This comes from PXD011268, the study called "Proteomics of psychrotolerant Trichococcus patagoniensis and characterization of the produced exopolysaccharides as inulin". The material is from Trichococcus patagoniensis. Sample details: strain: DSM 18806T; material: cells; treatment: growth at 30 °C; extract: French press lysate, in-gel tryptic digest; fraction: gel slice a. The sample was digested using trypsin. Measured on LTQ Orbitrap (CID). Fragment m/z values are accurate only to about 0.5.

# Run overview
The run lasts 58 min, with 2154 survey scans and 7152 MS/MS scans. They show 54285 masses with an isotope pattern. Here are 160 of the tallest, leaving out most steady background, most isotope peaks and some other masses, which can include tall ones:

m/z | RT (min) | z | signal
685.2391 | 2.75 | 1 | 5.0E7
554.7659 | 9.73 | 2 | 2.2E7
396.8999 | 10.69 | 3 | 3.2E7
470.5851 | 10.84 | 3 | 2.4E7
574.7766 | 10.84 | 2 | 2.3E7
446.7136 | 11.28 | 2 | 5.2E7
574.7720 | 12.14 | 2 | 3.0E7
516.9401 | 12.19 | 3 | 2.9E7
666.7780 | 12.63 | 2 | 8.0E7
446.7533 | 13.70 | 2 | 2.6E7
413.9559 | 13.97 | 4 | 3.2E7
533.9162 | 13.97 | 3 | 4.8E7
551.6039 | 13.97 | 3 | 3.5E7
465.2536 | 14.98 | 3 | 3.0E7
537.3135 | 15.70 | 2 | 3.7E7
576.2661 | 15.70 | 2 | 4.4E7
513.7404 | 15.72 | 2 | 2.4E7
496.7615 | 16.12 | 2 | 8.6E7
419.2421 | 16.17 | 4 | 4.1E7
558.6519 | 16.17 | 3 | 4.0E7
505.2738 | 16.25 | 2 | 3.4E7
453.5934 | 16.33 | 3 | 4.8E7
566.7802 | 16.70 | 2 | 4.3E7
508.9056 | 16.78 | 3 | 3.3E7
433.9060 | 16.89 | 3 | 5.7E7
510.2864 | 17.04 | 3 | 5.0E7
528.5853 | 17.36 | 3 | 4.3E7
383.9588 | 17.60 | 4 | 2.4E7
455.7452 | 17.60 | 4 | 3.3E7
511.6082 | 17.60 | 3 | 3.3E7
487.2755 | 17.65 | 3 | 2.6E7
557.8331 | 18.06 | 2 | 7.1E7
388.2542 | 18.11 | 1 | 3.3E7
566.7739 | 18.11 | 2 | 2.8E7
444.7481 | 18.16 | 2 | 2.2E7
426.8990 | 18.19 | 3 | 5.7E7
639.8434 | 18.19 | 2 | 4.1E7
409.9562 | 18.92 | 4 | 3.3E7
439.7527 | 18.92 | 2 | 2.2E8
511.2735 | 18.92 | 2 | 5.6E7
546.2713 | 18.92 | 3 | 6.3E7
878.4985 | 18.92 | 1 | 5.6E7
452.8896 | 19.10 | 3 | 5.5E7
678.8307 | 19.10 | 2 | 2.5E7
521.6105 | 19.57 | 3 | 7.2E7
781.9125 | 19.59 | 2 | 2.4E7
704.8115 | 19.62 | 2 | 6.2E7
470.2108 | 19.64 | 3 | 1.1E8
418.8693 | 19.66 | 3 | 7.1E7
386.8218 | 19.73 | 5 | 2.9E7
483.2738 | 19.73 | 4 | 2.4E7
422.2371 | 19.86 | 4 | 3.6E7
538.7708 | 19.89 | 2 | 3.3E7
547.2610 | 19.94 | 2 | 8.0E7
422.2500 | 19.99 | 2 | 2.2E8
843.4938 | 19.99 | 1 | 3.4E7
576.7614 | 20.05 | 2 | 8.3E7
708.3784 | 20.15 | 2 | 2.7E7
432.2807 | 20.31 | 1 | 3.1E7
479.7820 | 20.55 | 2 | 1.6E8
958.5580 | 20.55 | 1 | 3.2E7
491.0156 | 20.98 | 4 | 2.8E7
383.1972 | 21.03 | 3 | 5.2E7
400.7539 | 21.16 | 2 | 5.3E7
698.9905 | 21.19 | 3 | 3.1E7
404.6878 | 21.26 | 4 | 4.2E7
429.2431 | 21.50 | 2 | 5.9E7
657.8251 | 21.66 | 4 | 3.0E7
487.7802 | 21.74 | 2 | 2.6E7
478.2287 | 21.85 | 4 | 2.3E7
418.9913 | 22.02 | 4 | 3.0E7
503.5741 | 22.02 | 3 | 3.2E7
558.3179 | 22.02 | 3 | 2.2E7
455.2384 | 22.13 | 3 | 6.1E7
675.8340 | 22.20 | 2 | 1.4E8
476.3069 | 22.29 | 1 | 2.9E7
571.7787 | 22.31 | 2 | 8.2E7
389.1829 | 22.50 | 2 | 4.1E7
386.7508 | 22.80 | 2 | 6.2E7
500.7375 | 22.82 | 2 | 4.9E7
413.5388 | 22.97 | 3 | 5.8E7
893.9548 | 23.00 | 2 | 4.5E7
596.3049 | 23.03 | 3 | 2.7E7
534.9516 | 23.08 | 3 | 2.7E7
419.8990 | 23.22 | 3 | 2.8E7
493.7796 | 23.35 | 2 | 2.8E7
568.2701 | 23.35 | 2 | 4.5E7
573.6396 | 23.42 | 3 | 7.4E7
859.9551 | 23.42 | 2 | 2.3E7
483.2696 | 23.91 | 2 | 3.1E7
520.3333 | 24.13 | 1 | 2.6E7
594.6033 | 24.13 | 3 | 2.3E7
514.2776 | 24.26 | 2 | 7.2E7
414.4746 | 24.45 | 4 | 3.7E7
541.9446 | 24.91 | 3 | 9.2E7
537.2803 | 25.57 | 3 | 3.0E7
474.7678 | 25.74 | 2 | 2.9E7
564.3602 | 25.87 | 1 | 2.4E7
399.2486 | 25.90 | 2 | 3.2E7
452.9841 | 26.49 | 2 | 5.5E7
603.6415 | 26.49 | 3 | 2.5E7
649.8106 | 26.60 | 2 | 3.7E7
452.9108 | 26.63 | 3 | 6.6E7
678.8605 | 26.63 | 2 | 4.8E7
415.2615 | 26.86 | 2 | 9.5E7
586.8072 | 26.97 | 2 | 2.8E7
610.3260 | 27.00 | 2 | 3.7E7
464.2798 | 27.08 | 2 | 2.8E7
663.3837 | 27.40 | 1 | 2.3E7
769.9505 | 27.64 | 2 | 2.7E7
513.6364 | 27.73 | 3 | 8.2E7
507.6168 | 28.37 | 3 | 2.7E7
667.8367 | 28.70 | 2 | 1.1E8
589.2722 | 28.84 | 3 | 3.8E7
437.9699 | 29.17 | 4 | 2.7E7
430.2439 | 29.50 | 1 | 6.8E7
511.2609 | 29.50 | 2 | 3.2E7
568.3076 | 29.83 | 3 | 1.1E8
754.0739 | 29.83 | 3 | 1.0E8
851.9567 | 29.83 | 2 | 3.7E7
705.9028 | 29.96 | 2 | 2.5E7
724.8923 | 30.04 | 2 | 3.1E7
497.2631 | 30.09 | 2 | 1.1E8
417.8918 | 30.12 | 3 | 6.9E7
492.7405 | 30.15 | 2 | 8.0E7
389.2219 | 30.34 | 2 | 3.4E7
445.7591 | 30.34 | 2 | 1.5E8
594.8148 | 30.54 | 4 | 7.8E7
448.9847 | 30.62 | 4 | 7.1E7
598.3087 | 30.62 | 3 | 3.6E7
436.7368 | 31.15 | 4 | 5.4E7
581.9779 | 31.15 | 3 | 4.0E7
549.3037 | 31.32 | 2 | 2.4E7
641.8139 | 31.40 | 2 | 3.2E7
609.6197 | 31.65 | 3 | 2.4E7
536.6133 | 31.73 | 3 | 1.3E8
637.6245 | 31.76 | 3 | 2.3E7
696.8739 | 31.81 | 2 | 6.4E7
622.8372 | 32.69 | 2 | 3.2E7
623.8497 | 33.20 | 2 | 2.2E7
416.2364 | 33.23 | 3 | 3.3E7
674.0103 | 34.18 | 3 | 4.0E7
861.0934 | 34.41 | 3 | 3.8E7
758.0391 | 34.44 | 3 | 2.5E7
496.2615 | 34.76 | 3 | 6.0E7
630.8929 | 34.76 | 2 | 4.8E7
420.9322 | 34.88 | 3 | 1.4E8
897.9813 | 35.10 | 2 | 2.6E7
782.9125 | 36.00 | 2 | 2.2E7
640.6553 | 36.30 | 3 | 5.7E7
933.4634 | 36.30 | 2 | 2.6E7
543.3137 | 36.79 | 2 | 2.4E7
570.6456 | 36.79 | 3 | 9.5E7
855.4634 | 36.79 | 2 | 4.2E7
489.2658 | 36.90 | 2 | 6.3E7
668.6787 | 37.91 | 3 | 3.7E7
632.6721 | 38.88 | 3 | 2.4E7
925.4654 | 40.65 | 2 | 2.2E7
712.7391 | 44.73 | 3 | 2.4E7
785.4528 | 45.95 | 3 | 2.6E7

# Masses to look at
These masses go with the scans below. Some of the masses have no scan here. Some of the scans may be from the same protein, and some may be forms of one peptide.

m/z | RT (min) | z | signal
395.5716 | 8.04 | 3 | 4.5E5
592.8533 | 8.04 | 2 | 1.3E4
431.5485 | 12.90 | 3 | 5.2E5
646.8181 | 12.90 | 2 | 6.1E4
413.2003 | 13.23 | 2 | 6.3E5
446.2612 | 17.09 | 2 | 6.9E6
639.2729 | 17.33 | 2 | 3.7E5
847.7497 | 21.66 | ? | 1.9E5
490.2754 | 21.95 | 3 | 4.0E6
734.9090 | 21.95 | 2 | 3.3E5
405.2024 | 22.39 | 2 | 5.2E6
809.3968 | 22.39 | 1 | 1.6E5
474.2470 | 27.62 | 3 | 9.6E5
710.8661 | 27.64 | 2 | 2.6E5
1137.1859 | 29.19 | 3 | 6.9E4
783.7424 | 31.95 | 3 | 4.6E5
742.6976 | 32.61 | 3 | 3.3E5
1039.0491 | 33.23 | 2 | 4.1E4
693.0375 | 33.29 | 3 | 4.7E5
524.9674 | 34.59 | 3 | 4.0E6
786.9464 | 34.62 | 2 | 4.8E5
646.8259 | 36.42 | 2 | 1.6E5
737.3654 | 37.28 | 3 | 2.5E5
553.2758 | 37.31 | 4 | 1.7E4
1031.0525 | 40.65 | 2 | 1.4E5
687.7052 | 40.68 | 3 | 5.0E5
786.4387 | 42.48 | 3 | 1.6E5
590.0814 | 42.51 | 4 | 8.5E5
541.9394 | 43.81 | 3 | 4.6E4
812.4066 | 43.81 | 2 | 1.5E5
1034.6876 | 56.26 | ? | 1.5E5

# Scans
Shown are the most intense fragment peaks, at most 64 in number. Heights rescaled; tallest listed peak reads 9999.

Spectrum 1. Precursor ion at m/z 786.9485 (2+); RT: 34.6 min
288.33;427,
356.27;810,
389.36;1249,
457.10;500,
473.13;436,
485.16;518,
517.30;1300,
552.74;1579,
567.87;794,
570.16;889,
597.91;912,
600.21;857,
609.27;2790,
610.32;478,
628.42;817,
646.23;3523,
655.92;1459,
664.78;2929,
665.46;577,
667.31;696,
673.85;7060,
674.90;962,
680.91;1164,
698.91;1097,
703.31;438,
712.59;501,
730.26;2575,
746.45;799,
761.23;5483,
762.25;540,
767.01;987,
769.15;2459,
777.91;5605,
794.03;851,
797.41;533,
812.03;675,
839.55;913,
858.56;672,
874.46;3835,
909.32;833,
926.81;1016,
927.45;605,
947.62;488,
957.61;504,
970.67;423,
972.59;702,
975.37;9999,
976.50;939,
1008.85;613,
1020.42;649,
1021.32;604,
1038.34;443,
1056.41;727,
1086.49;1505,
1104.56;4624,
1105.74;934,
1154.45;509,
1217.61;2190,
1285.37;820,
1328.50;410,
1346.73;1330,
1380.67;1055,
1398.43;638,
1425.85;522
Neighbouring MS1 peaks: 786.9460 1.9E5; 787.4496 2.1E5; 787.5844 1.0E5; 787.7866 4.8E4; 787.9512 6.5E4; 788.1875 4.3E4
Annotated peaks:
975.37  y8
673.85  y11(2+)
777.91  prec-H2O(2+)
761.23  y6
1104.56  y9
874.46  y7
646.23  y5
664.78  y11-H2O(2+)
609.27  y10(2+)
730.26  y12(2+)
1217.61  y10
552.74  y9(2+)
1086.49  y9-H2O
1346.73  y11
517.30  y4
389.36  y3
1380.67  b12-H2O
976.50  y8 13C
1105.74  y9 13C
570.16  a5
909.32  b8-H2O
628.42  y5-H2O
356.27  b3
1056.41  b9
927.45  b8
762.25  y6 13C
957.61  y8-H2O
1038.34  b9-H2O
288.33  y2
Call: LLELETLDEKTIR
Confidence: 99%
Protein: ATP-dependent zinc metalloprotease FtsH (ftsH, A0A2T5IPB1)

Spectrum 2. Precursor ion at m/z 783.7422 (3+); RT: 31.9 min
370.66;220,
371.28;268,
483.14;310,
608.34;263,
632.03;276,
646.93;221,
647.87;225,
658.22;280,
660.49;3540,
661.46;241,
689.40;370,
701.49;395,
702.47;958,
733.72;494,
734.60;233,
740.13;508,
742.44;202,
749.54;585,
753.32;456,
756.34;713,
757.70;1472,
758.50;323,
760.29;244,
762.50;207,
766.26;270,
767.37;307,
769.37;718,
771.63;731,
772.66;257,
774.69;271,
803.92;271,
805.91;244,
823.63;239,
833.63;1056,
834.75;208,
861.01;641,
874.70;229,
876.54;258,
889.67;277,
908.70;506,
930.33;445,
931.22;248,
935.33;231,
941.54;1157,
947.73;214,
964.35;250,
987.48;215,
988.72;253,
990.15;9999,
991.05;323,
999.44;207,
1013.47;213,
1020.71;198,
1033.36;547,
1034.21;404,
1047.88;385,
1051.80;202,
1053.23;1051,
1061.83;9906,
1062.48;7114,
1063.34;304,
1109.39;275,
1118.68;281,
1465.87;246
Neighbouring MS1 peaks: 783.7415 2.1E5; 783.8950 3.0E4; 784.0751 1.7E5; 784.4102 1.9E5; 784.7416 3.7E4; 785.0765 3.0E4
Annotated peaks:
990.15  y18(2+)
1061.83  y20(2+)
660.49  y18(3+)
941.54  b10 or y17(2+)
1053.23  y20-H2O(2+)
702.47  y20-H2O(3+)
767.37  b8-H2O
1118.68  y21(2+)
371.28  b4
1465.87  y13
742.44  y6-NH3
Call: LIGSPPGYVGYDEGGQLTEKIR
Confidence: 90%
Protein: ATP-dependent Clp protease ATP-binding subunit ClpC (C8U37_12244, A0A2T5IC84)

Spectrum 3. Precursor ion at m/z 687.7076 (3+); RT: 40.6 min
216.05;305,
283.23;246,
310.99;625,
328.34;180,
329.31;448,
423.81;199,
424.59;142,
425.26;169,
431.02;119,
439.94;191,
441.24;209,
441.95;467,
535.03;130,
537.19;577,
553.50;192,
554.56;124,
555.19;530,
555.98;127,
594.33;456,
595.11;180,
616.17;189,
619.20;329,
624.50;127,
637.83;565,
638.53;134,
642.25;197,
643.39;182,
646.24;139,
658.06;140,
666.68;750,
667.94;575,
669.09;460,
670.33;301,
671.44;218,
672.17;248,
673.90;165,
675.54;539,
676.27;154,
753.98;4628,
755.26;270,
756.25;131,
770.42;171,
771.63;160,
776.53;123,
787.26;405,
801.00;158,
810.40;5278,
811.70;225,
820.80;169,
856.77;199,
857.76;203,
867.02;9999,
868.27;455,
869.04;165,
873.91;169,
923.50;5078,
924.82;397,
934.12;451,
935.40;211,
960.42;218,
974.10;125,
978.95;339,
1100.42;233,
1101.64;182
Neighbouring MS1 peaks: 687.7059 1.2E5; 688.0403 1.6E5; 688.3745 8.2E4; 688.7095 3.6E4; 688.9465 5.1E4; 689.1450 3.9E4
Annotated peaks:
867.02  y16(2+)
810.40  y15(2+)
923.50  y17(2+)
753.98  y14(2+)
310.99  b3-H2O
637.83  y12(2+)
555.19  b5
441.95  b4
594.33  y11(2+)
787.26  b7
216.05  b2
960.42  y9
Call: NTILIMTSNLGATALRDEK
Confidence: 99%
Protein: ATP-dependent Clp protease ATP-binding subunit ClpC (C8U37_12244, A0A2T5IC84)

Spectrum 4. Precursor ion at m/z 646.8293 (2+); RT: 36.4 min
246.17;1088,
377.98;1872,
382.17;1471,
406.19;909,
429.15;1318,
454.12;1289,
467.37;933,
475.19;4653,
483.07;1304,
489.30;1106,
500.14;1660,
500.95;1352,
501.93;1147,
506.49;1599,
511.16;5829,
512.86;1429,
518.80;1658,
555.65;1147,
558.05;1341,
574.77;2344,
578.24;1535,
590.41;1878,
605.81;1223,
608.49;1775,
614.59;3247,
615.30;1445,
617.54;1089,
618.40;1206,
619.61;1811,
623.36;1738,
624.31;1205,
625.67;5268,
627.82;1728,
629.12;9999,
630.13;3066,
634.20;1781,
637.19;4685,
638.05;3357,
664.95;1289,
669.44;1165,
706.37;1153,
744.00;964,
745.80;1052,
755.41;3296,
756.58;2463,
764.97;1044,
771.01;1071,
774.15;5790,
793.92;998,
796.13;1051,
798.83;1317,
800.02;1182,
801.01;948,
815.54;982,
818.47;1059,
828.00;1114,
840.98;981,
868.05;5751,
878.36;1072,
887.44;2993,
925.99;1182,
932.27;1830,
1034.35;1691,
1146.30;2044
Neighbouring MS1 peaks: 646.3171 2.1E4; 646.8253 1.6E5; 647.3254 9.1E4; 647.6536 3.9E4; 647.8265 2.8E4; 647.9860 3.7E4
Annotated peaks:
774.15  y7
475.19  y4
887.44  y8
574.77  y10(2+)
1146.30  b11
377.98  a4
932.27  b9
1034.35  y9
618.40  y11(2+)
246.17  y2
406.19  b4
Call: GSNFLEGLNDVK
Confidence: 99%
Protein: Cd2+/Zn2+-exporting ATPase (C8U37_1102, A0A2T5IJT8)

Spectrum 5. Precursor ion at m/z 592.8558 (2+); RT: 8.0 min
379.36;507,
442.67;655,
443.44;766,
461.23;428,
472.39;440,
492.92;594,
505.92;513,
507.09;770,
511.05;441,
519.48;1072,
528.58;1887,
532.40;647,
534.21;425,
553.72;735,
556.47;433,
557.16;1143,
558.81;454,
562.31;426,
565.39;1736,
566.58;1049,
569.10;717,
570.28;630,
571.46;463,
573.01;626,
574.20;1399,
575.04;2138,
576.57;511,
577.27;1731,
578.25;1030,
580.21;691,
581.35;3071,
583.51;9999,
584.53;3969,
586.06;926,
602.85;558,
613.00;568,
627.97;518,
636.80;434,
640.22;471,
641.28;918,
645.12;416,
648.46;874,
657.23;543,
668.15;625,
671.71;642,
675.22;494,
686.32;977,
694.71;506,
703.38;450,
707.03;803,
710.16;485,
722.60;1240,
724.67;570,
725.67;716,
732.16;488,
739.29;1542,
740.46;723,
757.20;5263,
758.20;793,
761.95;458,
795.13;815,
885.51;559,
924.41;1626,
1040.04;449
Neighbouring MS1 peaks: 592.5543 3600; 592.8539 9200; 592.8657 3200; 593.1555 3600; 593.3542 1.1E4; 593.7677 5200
Annotated peaks:
583.51  prec-H2O(2+)
757.20  y7
924.41  b9
739.29  y7-H2O
795.13  b8
758.20  y7 13C
507.09  b5-H2O
740.46  y7-H2O 13C
461.23  y4
Call: ISVKPAKAENK
Confidence: 99%
Protein: ATP-dependent Clp protease ATP-binding subunit ClpC (C8U37_12244, A0A2T5IC84)

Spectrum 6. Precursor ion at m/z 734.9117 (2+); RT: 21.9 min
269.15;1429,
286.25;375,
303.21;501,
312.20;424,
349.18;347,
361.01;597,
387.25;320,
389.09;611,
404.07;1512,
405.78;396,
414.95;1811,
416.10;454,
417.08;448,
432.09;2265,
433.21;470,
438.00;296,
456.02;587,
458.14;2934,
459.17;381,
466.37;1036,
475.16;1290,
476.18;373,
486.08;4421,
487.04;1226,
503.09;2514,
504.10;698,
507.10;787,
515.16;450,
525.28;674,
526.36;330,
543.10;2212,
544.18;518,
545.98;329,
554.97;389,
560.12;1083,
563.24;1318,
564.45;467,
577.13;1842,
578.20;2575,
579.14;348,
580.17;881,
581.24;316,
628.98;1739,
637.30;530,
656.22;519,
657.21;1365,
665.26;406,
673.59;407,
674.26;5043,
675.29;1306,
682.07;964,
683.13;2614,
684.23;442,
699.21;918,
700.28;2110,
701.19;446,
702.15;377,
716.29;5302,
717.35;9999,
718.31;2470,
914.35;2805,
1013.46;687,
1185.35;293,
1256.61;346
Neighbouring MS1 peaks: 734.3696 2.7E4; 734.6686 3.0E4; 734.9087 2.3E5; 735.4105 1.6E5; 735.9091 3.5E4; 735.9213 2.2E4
Annotated peaks:
458.14  y8(2+)
914.35  y8
628.98  y12(2+)
1013.46  y9
303.21  y2
286.25  y2-NH3
1256.61  y12
Call: IVAGDVPDTLANKR
Confidence: 90%
Protein: ATP-dependent Clp protease ATP-binding subunit ClpC (C8U37_12244, A0A2T5IC84)

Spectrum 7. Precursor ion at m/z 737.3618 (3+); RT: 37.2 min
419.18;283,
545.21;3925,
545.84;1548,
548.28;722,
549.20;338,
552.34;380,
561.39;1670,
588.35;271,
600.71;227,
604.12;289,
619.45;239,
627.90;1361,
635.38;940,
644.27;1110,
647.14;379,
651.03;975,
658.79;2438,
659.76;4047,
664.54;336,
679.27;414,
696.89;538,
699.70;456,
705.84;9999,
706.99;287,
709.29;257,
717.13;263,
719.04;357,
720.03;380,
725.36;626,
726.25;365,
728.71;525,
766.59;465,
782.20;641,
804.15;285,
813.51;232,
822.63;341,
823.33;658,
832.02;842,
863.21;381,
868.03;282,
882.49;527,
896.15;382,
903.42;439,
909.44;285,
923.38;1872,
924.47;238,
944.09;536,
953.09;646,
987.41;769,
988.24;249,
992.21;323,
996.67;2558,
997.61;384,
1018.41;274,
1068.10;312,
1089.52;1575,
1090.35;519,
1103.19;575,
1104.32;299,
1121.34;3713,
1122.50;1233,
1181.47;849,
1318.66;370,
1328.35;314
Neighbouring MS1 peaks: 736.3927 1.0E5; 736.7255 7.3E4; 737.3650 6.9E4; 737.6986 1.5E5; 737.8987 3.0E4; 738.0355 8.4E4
Annotated peaks:
545.21  y9(2+)
1121.34  b10
996.67  y17(2+)
658.79  y17-H2O(3+)
923.38  b8
561.39  b10(2+)
1089.52  y9
1122.50  b10 13C
644.27  y11(2+)
635.38  y11-H2O(2+)
832.02  b15(2+)
953.09  b17(2+)
1090.35  y9 13C
679.27  b6
419.18  y3
1018.41  b18(2+)
924.47  b8 13C
Call: FAPIHIDEPTPEESVEIMR
Confidence: 99%
Protein: ATP-dependent Clp protease ATP-binding subunit ClpC (C8U37_12244, A0A2T5IC84)

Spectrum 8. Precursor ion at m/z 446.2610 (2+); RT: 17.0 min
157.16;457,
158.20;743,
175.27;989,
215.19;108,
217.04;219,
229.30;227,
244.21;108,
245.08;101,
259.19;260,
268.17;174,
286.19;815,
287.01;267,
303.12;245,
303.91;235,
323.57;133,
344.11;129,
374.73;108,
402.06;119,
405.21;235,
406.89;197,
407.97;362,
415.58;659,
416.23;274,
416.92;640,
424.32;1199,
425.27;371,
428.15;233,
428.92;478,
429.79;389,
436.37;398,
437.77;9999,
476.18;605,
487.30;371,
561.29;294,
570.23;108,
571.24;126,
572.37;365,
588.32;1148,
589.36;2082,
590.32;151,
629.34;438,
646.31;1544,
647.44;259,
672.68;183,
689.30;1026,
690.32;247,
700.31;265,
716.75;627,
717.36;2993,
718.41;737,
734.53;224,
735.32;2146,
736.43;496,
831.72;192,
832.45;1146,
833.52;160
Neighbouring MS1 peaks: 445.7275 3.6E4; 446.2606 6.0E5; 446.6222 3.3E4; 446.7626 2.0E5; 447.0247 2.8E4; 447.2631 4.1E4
Annotated peaks:
717.36  b7
735.32  y7
589.36  b5
646.31  b6
588.32  y6
689.30  a7
175.27  y1
476.18  b4
736.43  y7 13C
157.16  y1-H2O
629.34  b6-NH3
487.30  y5
572.37  b5-NH3
561.29  a5
416.23  y4
700.31  b7-NH3
647.44  b6 13C
303.12  y3
405.21  b3
590.32  b5 13C
Call: RFTALGAR
Confidence: 99%
Protein: ATP-dependent zinc metalloprotease FtsH (ftsH, A0A2T5IPB1)

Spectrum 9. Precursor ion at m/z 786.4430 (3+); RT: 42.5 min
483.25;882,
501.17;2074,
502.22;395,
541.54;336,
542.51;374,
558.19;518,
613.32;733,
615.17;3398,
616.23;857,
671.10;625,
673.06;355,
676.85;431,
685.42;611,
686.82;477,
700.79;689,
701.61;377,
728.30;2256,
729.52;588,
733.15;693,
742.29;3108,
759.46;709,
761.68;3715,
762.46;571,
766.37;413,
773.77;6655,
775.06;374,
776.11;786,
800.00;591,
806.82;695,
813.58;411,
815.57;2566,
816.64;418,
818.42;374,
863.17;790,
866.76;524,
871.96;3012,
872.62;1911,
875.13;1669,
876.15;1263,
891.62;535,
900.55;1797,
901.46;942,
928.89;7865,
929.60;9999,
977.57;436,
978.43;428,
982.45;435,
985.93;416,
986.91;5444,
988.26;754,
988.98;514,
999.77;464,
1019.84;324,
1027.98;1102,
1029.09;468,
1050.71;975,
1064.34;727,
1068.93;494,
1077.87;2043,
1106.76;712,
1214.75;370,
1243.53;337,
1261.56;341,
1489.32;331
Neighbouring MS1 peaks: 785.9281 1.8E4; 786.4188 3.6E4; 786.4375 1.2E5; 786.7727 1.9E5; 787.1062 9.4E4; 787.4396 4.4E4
Annotated peaks:
928.89  y18(2+)
986.91  y19(2+)
615.17  y7
742.29  b14(2+)
871.96  b16(2+)
815.57  b15(2+)
728.30  y8
501.17  b5
1077.87  b21(2+)
900.55  b17(2+)
875.13  y9
1027.98  b20(2+)
1050.71  y20(2+)
483.25  b9(2+) or b5-H2O
616.23  y7 13C
685.42  b13(2+)
558.19  y6
502.22  b5 13C
Call: SGLKDPNRPIGSFLFLGPTGVGK
Confidence: 99%
Protein: ATP-dependent Clp protease ATP-binding subunit ClpC (C8U37_12244, A0A2T5IC84)

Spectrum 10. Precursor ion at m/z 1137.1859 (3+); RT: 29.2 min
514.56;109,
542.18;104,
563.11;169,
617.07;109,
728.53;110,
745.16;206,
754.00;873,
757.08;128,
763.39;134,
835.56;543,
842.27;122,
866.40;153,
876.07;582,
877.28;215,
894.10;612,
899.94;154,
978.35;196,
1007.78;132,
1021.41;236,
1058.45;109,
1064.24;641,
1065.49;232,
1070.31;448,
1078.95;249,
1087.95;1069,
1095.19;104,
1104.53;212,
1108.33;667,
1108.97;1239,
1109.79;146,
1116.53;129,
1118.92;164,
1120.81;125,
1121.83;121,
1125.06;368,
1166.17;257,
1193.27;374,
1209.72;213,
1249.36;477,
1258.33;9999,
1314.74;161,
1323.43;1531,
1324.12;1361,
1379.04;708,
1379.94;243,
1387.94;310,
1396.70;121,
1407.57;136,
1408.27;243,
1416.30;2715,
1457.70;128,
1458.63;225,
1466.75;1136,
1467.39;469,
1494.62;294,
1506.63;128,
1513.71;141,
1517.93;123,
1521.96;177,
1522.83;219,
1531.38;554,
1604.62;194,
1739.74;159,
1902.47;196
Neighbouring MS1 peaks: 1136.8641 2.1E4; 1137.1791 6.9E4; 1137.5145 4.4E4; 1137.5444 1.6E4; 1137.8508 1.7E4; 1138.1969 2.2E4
Annotated peaks:
1258.33  y22(2+)
1416.30  y25(2+)
1323.43  y23(2+)
1466.75  y26(2+)
754.00  y13(2+)
894.10  b8
876.07  b8-H2O
1531.38  y27(2+)
1387.94  y24(2+)
1166.17  y20(2+)
1209.72  y21(2+)
745.16  b7-H2O
Call: SLFETGQMPSDSNSEEYPSEKAQSFEEAKR via the M+1 peak
Confidence: 99%
Protein: ATP-dependent zinc metalloprotease FtsH (ftsH, A0A2T5IPB1)

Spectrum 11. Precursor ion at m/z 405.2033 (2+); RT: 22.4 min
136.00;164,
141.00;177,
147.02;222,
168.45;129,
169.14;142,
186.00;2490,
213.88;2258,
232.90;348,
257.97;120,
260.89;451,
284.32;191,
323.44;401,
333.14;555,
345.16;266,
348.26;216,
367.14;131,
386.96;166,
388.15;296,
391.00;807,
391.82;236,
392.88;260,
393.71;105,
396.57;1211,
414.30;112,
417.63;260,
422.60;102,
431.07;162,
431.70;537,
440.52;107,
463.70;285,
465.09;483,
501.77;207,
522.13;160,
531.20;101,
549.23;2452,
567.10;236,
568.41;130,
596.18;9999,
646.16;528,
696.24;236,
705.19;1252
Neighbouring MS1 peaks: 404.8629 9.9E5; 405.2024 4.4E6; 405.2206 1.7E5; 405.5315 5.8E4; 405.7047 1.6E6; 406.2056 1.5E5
Annotated peaks:
596.18  y5
186.00  a2 or y2-H2O
213.88  b2
333.14  y3-H2O
646.16  b6-NH3
465.09  y4
345.16  b3
147.02  y1
348.26  y6(2+)
Call: NVMNFGK
Confidence: 90%
Protein: ATP-dependent zinc metalloprotease FtsH (ftsH, A0A2T5IPB1)

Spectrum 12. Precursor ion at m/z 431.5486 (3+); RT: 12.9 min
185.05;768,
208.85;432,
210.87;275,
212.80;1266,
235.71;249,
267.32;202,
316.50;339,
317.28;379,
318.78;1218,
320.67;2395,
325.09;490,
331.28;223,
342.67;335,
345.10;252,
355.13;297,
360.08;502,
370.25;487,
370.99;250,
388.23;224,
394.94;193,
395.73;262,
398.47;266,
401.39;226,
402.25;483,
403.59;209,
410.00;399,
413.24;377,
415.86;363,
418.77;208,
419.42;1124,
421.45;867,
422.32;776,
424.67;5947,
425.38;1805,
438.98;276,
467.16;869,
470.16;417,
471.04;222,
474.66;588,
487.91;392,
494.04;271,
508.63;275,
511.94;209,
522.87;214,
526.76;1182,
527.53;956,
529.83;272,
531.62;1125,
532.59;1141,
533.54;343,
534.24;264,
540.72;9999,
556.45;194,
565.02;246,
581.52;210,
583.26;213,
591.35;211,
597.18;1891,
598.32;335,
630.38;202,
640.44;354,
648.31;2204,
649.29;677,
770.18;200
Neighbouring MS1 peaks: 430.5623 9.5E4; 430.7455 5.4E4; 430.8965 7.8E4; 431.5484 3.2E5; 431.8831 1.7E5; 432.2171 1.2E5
Annotated peaks:
540.72  y9(2+)
597.18  y10(2+)
467.16  y8(2+) or y4-NH3
360.08  b3
Call: VIM(ox)YATNEAHK
Confidence: 99%
Protein: ATP-dependent Clp protease ATP-binding subunit ClpC (C8U37_12244, A0A2T5IC84)

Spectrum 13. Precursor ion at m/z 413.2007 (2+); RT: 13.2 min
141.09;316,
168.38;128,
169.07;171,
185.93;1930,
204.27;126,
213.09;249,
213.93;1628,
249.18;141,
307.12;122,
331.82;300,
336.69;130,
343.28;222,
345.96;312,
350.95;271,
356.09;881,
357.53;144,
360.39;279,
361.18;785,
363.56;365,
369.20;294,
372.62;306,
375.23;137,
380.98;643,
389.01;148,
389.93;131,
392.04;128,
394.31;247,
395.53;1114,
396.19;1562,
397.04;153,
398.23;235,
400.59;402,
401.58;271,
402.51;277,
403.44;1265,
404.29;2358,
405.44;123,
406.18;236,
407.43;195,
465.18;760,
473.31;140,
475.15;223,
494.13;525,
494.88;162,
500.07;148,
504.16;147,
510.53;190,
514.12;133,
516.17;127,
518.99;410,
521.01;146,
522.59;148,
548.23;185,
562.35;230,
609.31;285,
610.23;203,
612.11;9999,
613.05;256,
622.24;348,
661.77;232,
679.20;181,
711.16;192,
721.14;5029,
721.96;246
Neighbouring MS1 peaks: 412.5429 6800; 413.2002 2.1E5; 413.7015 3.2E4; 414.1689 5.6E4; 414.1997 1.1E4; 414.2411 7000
Against scan 11, the neutral mass is about 15.99 Da heavier. The peaks in common include that scan's b2 and y4. Shifted by that mass, divided by the ion's charge: that scan's b3 to 361.18, y5 to 612.11, y6(2+) to 356.09.
Annotated peaks:
612.11  y5
404.29  prec-H2O(2+)
185.93  a2 or y2-H2O
213.93  b2
356.09  y6(2+)
361.18  b3
465.18  y4
622.24  b5
613.05  y5 13C
475.15  b4
Call: NVM(ox)NFGK
Confidence: 99%
Protein: ATP-dependent zinc metalloprotease FtsH (ftsH, A0A2T5IPB1)

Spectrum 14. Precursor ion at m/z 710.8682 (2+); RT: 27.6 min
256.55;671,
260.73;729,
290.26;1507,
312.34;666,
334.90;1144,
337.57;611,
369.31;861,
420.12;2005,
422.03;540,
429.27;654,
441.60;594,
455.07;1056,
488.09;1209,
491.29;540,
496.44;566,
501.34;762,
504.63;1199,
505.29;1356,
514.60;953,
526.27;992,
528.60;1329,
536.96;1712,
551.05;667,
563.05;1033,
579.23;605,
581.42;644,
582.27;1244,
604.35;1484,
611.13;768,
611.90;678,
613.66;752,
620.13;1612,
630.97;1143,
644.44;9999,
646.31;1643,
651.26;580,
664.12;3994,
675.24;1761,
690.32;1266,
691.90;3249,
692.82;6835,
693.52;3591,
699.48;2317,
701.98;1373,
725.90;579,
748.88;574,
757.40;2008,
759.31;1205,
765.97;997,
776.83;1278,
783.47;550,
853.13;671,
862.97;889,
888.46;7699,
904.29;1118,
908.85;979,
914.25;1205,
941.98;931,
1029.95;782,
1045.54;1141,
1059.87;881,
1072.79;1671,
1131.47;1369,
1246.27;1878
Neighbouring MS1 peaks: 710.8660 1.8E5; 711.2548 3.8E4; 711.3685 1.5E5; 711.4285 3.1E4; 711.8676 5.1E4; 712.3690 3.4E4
Annotated peaks:
644.44  y5
888.46  y7
664.12  b7
757.40  y6
420.12  b5
675.24  y12(2+)
536.96  y9(2+)
1072.79  y9
646.31  b7-H2O
290.26  y2
701.98  prec-H2O(2+)
1131.47  b11
505.29  a6
759.31  b8-H2O
501.34  y8(2+)
Call: AGGYAIMLPKEDR
Confidence: 99%
Protein: ATP-dependent zinc metalloprotease FtsH (ftsH, A0A2T5IPB1)

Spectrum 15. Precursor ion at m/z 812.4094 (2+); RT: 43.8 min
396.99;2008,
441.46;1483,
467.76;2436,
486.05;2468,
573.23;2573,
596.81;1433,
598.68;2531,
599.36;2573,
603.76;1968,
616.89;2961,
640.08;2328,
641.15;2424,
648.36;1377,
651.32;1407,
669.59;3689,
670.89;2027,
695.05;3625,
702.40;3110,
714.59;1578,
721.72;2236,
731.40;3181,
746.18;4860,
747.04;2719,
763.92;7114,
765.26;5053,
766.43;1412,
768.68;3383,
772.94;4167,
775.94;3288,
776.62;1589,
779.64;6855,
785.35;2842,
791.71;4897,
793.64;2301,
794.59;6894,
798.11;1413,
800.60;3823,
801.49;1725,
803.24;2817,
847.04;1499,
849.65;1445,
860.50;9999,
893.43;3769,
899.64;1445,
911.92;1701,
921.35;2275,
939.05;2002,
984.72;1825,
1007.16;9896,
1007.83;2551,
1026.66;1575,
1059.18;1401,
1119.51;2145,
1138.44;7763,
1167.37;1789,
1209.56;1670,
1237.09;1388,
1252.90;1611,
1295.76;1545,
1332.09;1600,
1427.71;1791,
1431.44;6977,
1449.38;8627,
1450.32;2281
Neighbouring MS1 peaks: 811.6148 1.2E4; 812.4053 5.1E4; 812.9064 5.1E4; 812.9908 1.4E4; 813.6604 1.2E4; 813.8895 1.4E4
Annotated peaks:
860.50  y8
1007.16  y9
1449.38  b14
1138.44  y10
1431.44  b14-H2O
746.18  b7-H2O
669.59  y12(2+)
702.40  y6
616.89  b6
785.35  y7-H2O
747.04  b7-H2O 13C
573.23  y5
486.05  b5
1450.32  b14 13C
396.99  b4-H2O
1209.56  y11
Call: TLAEAMFGTEDALVR
Confidence: 99%
Protein: ATP-dependent Clp protease ATP-binding subunit ClpC (C8U37_12244, A0A2T5IC84)

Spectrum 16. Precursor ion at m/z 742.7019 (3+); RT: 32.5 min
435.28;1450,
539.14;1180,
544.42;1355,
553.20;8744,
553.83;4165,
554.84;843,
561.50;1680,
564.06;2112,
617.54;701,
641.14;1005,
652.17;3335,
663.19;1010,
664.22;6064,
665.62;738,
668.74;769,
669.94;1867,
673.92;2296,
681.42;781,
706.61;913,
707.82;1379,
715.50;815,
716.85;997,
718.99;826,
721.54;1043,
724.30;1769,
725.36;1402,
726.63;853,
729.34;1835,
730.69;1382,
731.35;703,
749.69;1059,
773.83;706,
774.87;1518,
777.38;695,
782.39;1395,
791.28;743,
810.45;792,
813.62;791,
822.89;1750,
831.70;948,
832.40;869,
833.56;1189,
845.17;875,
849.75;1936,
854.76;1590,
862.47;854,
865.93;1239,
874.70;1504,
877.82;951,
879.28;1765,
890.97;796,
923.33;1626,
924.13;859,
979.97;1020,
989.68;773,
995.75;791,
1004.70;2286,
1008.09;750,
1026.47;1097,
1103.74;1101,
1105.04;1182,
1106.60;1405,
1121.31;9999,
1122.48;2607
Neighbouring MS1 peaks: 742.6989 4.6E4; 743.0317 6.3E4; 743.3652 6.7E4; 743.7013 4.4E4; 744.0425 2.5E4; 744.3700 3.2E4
Against scan 7, this peptide measures about 16.02 Da heavier. Recurring here: scan 7's b8, b10, b10(2+) and b15(2+). Shifted by that mass, divided by the ion's charge: that scan's b18(2+) to 1026.47, y3 to 435.28, y9(2+) to 553.20, y11(2+) to 652.17, y17(2+) to 1004.70.
Annotated peaks:
1121.31  b10
553.20  y9(2+)
652.17  y11(2+)
1122.48  b10 13C
1004.70  y17(2+)
564.06  y4
879.28  y7
561.50  b10(2+)
923.33  b8
435.28  y3
782.39  b14(2+)
1026.47  b18(2+)
663.19  y5
716.85  y12(2+)
831.70  b15(2+)
924.13  b8 13C
Call: FAPIHIDEPTPEESVEIM(ox)R
Confidence: 99%
Protein: ATP-dependent Clp protease ATP-binding subunit ClpC (C8U37_12244, A0A2T5IC84)

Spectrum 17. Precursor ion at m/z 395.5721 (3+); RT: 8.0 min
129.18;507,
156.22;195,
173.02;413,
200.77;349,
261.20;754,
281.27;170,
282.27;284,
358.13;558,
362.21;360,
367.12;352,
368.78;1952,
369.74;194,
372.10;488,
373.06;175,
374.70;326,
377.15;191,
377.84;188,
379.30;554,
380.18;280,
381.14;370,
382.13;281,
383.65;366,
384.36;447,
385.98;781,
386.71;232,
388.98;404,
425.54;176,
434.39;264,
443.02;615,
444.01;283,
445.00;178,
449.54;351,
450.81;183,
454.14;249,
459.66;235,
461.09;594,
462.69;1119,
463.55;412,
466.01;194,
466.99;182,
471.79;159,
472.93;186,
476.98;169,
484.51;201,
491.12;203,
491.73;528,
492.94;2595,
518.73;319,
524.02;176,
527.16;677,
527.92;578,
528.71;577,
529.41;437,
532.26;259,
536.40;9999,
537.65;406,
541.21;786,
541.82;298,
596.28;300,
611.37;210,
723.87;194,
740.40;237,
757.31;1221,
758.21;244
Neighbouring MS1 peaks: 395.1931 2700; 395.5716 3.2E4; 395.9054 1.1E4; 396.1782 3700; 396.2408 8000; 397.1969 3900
Annotated peaks:
536.40  y10(2+)
492.94  y9(2+)
757.31  y7
462.69  b9(2+)
261.20  y2
461.09  y4
379.30  y7(2+)
372.10  y3-H2O
173.02  a2
596.28  b6
758.21  y7 13C
373.06  y3-H2O 13C
Call: ISVKPAKAENK
Confidence: 99%
Protein: ATP-dependent Clp protease ATP-binding subunit ClpC (C8U37_12244, A0A2T5IC84)

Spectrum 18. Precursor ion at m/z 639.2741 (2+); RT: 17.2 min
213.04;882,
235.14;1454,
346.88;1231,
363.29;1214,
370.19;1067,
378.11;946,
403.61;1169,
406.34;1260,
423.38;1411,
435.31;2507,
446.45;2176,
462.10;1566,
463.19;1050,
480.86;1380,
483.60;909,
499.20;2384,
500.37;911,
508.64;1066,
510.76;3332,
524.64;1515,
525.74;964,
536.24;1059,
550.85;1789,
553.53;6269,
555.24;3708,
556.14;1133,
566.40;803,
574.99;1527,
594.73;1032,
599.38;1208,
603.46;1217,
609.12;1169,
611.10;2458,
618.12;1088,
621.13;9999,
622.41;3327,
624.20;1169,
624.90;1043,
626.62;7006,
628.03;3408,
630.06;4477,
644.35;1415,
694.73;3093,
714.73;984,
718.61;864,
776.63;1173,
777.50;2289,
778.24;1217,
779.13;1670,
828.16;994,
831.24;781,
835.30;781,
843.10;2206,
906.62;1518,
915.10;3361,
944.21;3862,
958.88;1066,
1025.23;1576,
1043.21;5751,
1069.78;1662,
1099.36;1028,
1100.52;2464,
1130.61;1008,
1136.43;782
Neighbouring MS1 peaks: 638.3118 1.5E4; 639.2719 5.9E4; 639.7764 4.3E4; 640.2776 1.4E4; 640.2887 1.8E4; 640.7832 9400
Annotated peaks:
1043.21  y9
630.06  prec-H2O(2+)
944.21  y8
915.10  b8
843.10  y7
1025.23  y9-H2O
Call: SM(ox)VTEYGMSEK
Confidence: 99%
Protein: ATP-dependent zinc metalloprotease FtsH (ftsH, A0A2T5IPB1)

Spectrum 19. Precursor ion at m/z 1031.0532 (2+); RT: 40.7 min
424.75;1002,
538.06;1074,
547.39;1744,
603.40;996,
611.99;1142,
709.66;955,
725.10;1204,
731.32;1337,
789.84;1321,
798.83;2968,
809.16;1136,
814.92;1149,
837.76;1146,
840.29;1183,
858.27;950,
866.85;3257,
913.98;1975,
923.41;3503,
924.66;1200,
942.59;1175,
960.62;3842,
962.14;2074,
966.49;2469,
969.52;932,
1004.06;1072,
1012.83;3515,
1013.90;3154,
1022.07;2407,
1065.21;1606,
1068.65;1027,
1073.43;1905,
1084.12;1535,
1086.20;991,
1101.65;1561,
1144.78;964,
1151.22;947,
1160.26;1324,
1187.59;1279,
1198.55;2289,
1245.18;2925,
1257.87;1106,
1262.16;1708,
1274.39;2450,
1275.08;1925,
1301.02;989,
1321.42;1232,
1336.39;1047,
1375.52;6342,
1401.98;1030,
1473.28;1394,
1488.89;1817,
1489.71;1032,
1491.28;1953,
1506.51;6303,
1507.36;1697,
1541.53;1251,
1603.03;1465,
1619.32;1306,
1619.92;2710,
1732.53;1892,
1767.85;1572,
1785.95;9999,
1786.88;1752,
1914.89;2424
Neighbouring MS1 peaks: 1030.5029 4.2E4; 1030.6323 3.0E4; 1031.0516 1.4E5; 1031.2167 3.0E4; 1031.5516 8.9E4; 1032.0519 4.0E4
Same neutral mass as scan 3, in a different charge state and at about the same time. Recurring here: scan 3's y9, y16(2+) and y17(2+).
Annotated peaks:
1785.95  b17
1375.52  y13
1506.51  y14
960.62  y9
923.41  y17(2+)
866.85  y16(2+)
1619.92  y15
1274.39  y12
1914.89  b18
1022.07  prec-H2O(2+)
1073.43  y10
1786.88  b17 13C
547.39  y4
1507.36  y14 13C
1767.85  b17-H2O
1101.65  b10
731.32  y6
1187.59  y11
538.06  b5-NH3
Call: NTILIMTSNLGATALRDEK
Confidence: 99%
Protein: ATP-dependent Clp protease ATP-binding subunit ClpC (C8U37_12244, A0A2T5IC84)

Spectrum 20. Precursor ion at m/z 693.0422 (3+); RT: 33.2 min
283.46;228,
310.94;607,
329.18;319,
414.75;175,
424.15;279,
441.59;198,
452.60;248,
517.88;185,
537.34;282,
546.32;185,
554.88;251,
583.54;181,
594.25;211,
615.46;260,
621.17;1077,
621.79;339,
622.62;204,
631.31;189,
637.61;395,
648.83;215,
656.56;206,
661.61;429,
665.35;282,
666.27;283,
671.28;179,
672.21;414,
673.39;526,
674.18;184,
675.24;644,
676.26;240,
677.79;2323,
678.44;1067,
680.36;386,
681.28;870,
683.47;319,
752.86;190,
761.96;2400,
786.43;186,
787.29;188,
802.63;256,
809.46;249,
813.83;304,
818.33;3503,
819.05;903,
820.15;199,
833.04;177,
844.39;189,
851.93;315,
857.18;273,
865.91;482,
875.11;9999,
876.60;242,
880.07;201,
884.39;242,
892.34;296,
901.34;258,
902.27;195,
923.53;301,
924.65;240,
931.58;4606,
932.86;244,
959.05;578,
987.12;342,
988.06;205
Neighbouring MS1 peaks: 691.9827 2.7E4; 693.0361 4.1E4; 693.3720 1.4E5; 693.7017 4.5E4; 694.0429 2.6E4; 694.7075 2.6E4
Relative to scan 3, this peptide measures about 16.00 Da heavier. Moved by the same mass, divided by the ion's charge: scan 3's y14(2+) to 761.96, y15(2+) to 818.33, y16(2+) to 875.11, y17(2+) to 931.58.
Annotated peaks:
875.11  y16(2+)
931.58  y17(2+)
818.33  y15(2+)
761.96  y14(2+)
329.18  b3
Call: NTILIM(ox)TSNLGATALRDEK
Confidence: 99%
Protein: ATP-dependent Clp protease ATP-binding subunit ClpC (C8U37_12244, A0A2T5IC84)

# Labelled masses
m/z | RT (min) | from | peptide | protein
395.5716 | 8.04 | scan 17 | ISVKPAKAENK | ATP-dependent Clp protease ATP-binding subunit ClpC (A0A2T5IC84)
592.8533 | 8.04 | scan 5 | ISVKPAKAENK | ATP-dependent Clp protease ATP-binding subunit ClpC (A0A2T5IC84)
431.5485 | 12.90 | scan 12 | VIM(ox)YATNEAHK | ATP-dependent Clp protease ATP-binding subunit ClpC (A0A2T5IC84)
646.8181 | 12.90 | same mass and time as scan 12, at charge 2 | VIM(ox)YATNEAHK | ATP-dependent Clp protease ATP-binding subunit ClpC (A0A2T5IC84)
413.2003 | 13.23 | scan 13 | NVM(ox)NFGK | ftsH
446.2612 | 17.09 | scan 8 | RFTALGAR | ftsH
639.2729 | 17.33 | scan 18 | SM(ox)VTEYGMSEK | ftsH
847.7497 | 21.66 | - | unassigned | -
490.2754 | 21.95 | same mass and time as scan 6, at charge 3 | IVAGDVPDTLANKR | ATP-dependent Clp protease ATP-binding subunit ClpC (A0A2T5IC84)
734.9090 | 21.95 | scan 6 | IVAGDVPDTLANKR | ATP-dependent Clp protease ATP-binding subunit ClpC (A0A2T5IC84)
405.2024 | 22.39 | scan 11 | NVMNFGK | ftsH
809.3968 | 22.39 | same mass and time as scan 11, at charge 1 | NVMNFGK | ftsH
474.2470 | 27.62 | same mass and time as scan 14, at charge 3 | AGGYAIMLPKEDR | ftsH
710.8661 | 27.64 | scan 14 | AGGYAIMLPKEDR | ftsH
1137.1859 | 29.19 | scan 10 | SLFETGQMPSDSNSEEYPSEKAQSFEEAKR via the M+1 peak | ftsH
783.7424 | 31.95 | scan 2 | LIGSPPGYVGYDEGGQLTEKIR | ATP-dependent Clp protease ATP-binding subunit ClpC (A0A2T5IC84)
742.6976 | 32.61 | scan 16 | FAPIHIDEPTPEESVEIM(ox)R | ATP-dependent Clp protease ATP-binding subunit ClpC (A0A2T5IC84)
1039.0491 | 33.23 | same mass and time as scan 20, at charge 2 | NTILIM(ox)TSNLGATALRDEK | ATP-dependent Clp protease ATP-binding subunit ClpC (A0A2T5IC84)
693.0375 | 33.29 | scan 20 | NTILIM(ox)TSNLGATALRDEK | ATP-dependent Clp protease ATP-binding subunit ClpC (A0A2T5IC84)
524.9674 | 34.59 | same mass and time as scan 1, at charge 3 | LLELETLDEKTIR | ftsH
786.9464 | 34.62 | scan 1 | LLELETLDEKTIR | ftsH
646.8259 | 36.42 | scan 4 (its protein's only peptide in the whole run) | GSNFLEGLNDVK | Cd2+/Zn2+-exporting ATPase (A0A2T5IJT8) (rests on one peptide)
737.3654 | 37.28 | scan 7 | FAPIHIDEPTPEESVEIMR | ATP-dependent Clp protease ATP-binding subunit ClpC (A0A2T5IC84)
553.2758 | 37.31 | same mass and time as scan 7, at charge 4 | FAPIHIDEPTPEESVEIMR | ATP-dependent Clp protease ATP-binding subunit ClpC (A0A2T5IC84)
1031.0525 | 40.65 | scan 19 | NTILIMTSNLGATALRDEK | ATP-dependent Clp protease ATP-binding subunit ClpC (A0A2T5IC84)
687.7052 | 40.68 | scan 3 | NTILIMTSNLGATALRDEK | ATP-dependent Clp protease ATP-binding subunit ClpC (A0A2T5IC84)
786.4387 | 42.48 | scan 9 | SGLKDPNRPIGSFLFLGPTGVGK | ATP-dependent Clp protease ATP-binding subunit ClpC (A0A2T5IC84)
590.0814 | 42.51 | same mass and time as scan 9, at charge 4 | SGLKDPNRPIGSFLFLGPTGVGK | ATP-dependent Clp protease ATP-binding subunit ClpC (A0A2T5IC84)
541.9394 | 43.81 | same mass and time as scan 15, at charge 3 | TLAEAMFGTEDALVR | ATP-dependent Clp protease ATP-binding subunit ClpC (A0A2T5IC84)
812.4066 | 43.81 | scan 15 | TLAEAMFGTEDALVR | ATP-dependent Clp protease ATP-binding subunit ClpC (A0A2T5IC84)
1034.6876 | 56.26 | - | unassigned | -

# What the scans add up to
- Scans 1, 8, 10, 11, 13, 14 and 18: 6 peptides of ATP-dependent zinc metalloprotease FtsH (ftsH, A0A2T5IPB1). These scans cover residues 169-175, 215-222, 481-493, 539-549 and 614-656 of its 703 residues.
- Scans 2, 3, 5, 6, 7, 9, 12, 15, 16, 17, 19 and 20: 8 peptides of ATP-dependent Clp protease ATP-binding subunit ClpC (C8U37_12244, A0A2T5IC84). These scans cover residues 90-100, 232-245, 341-359, 536-558, 564-578, 593-614, 658-676 and 810-820 of its 828 residues.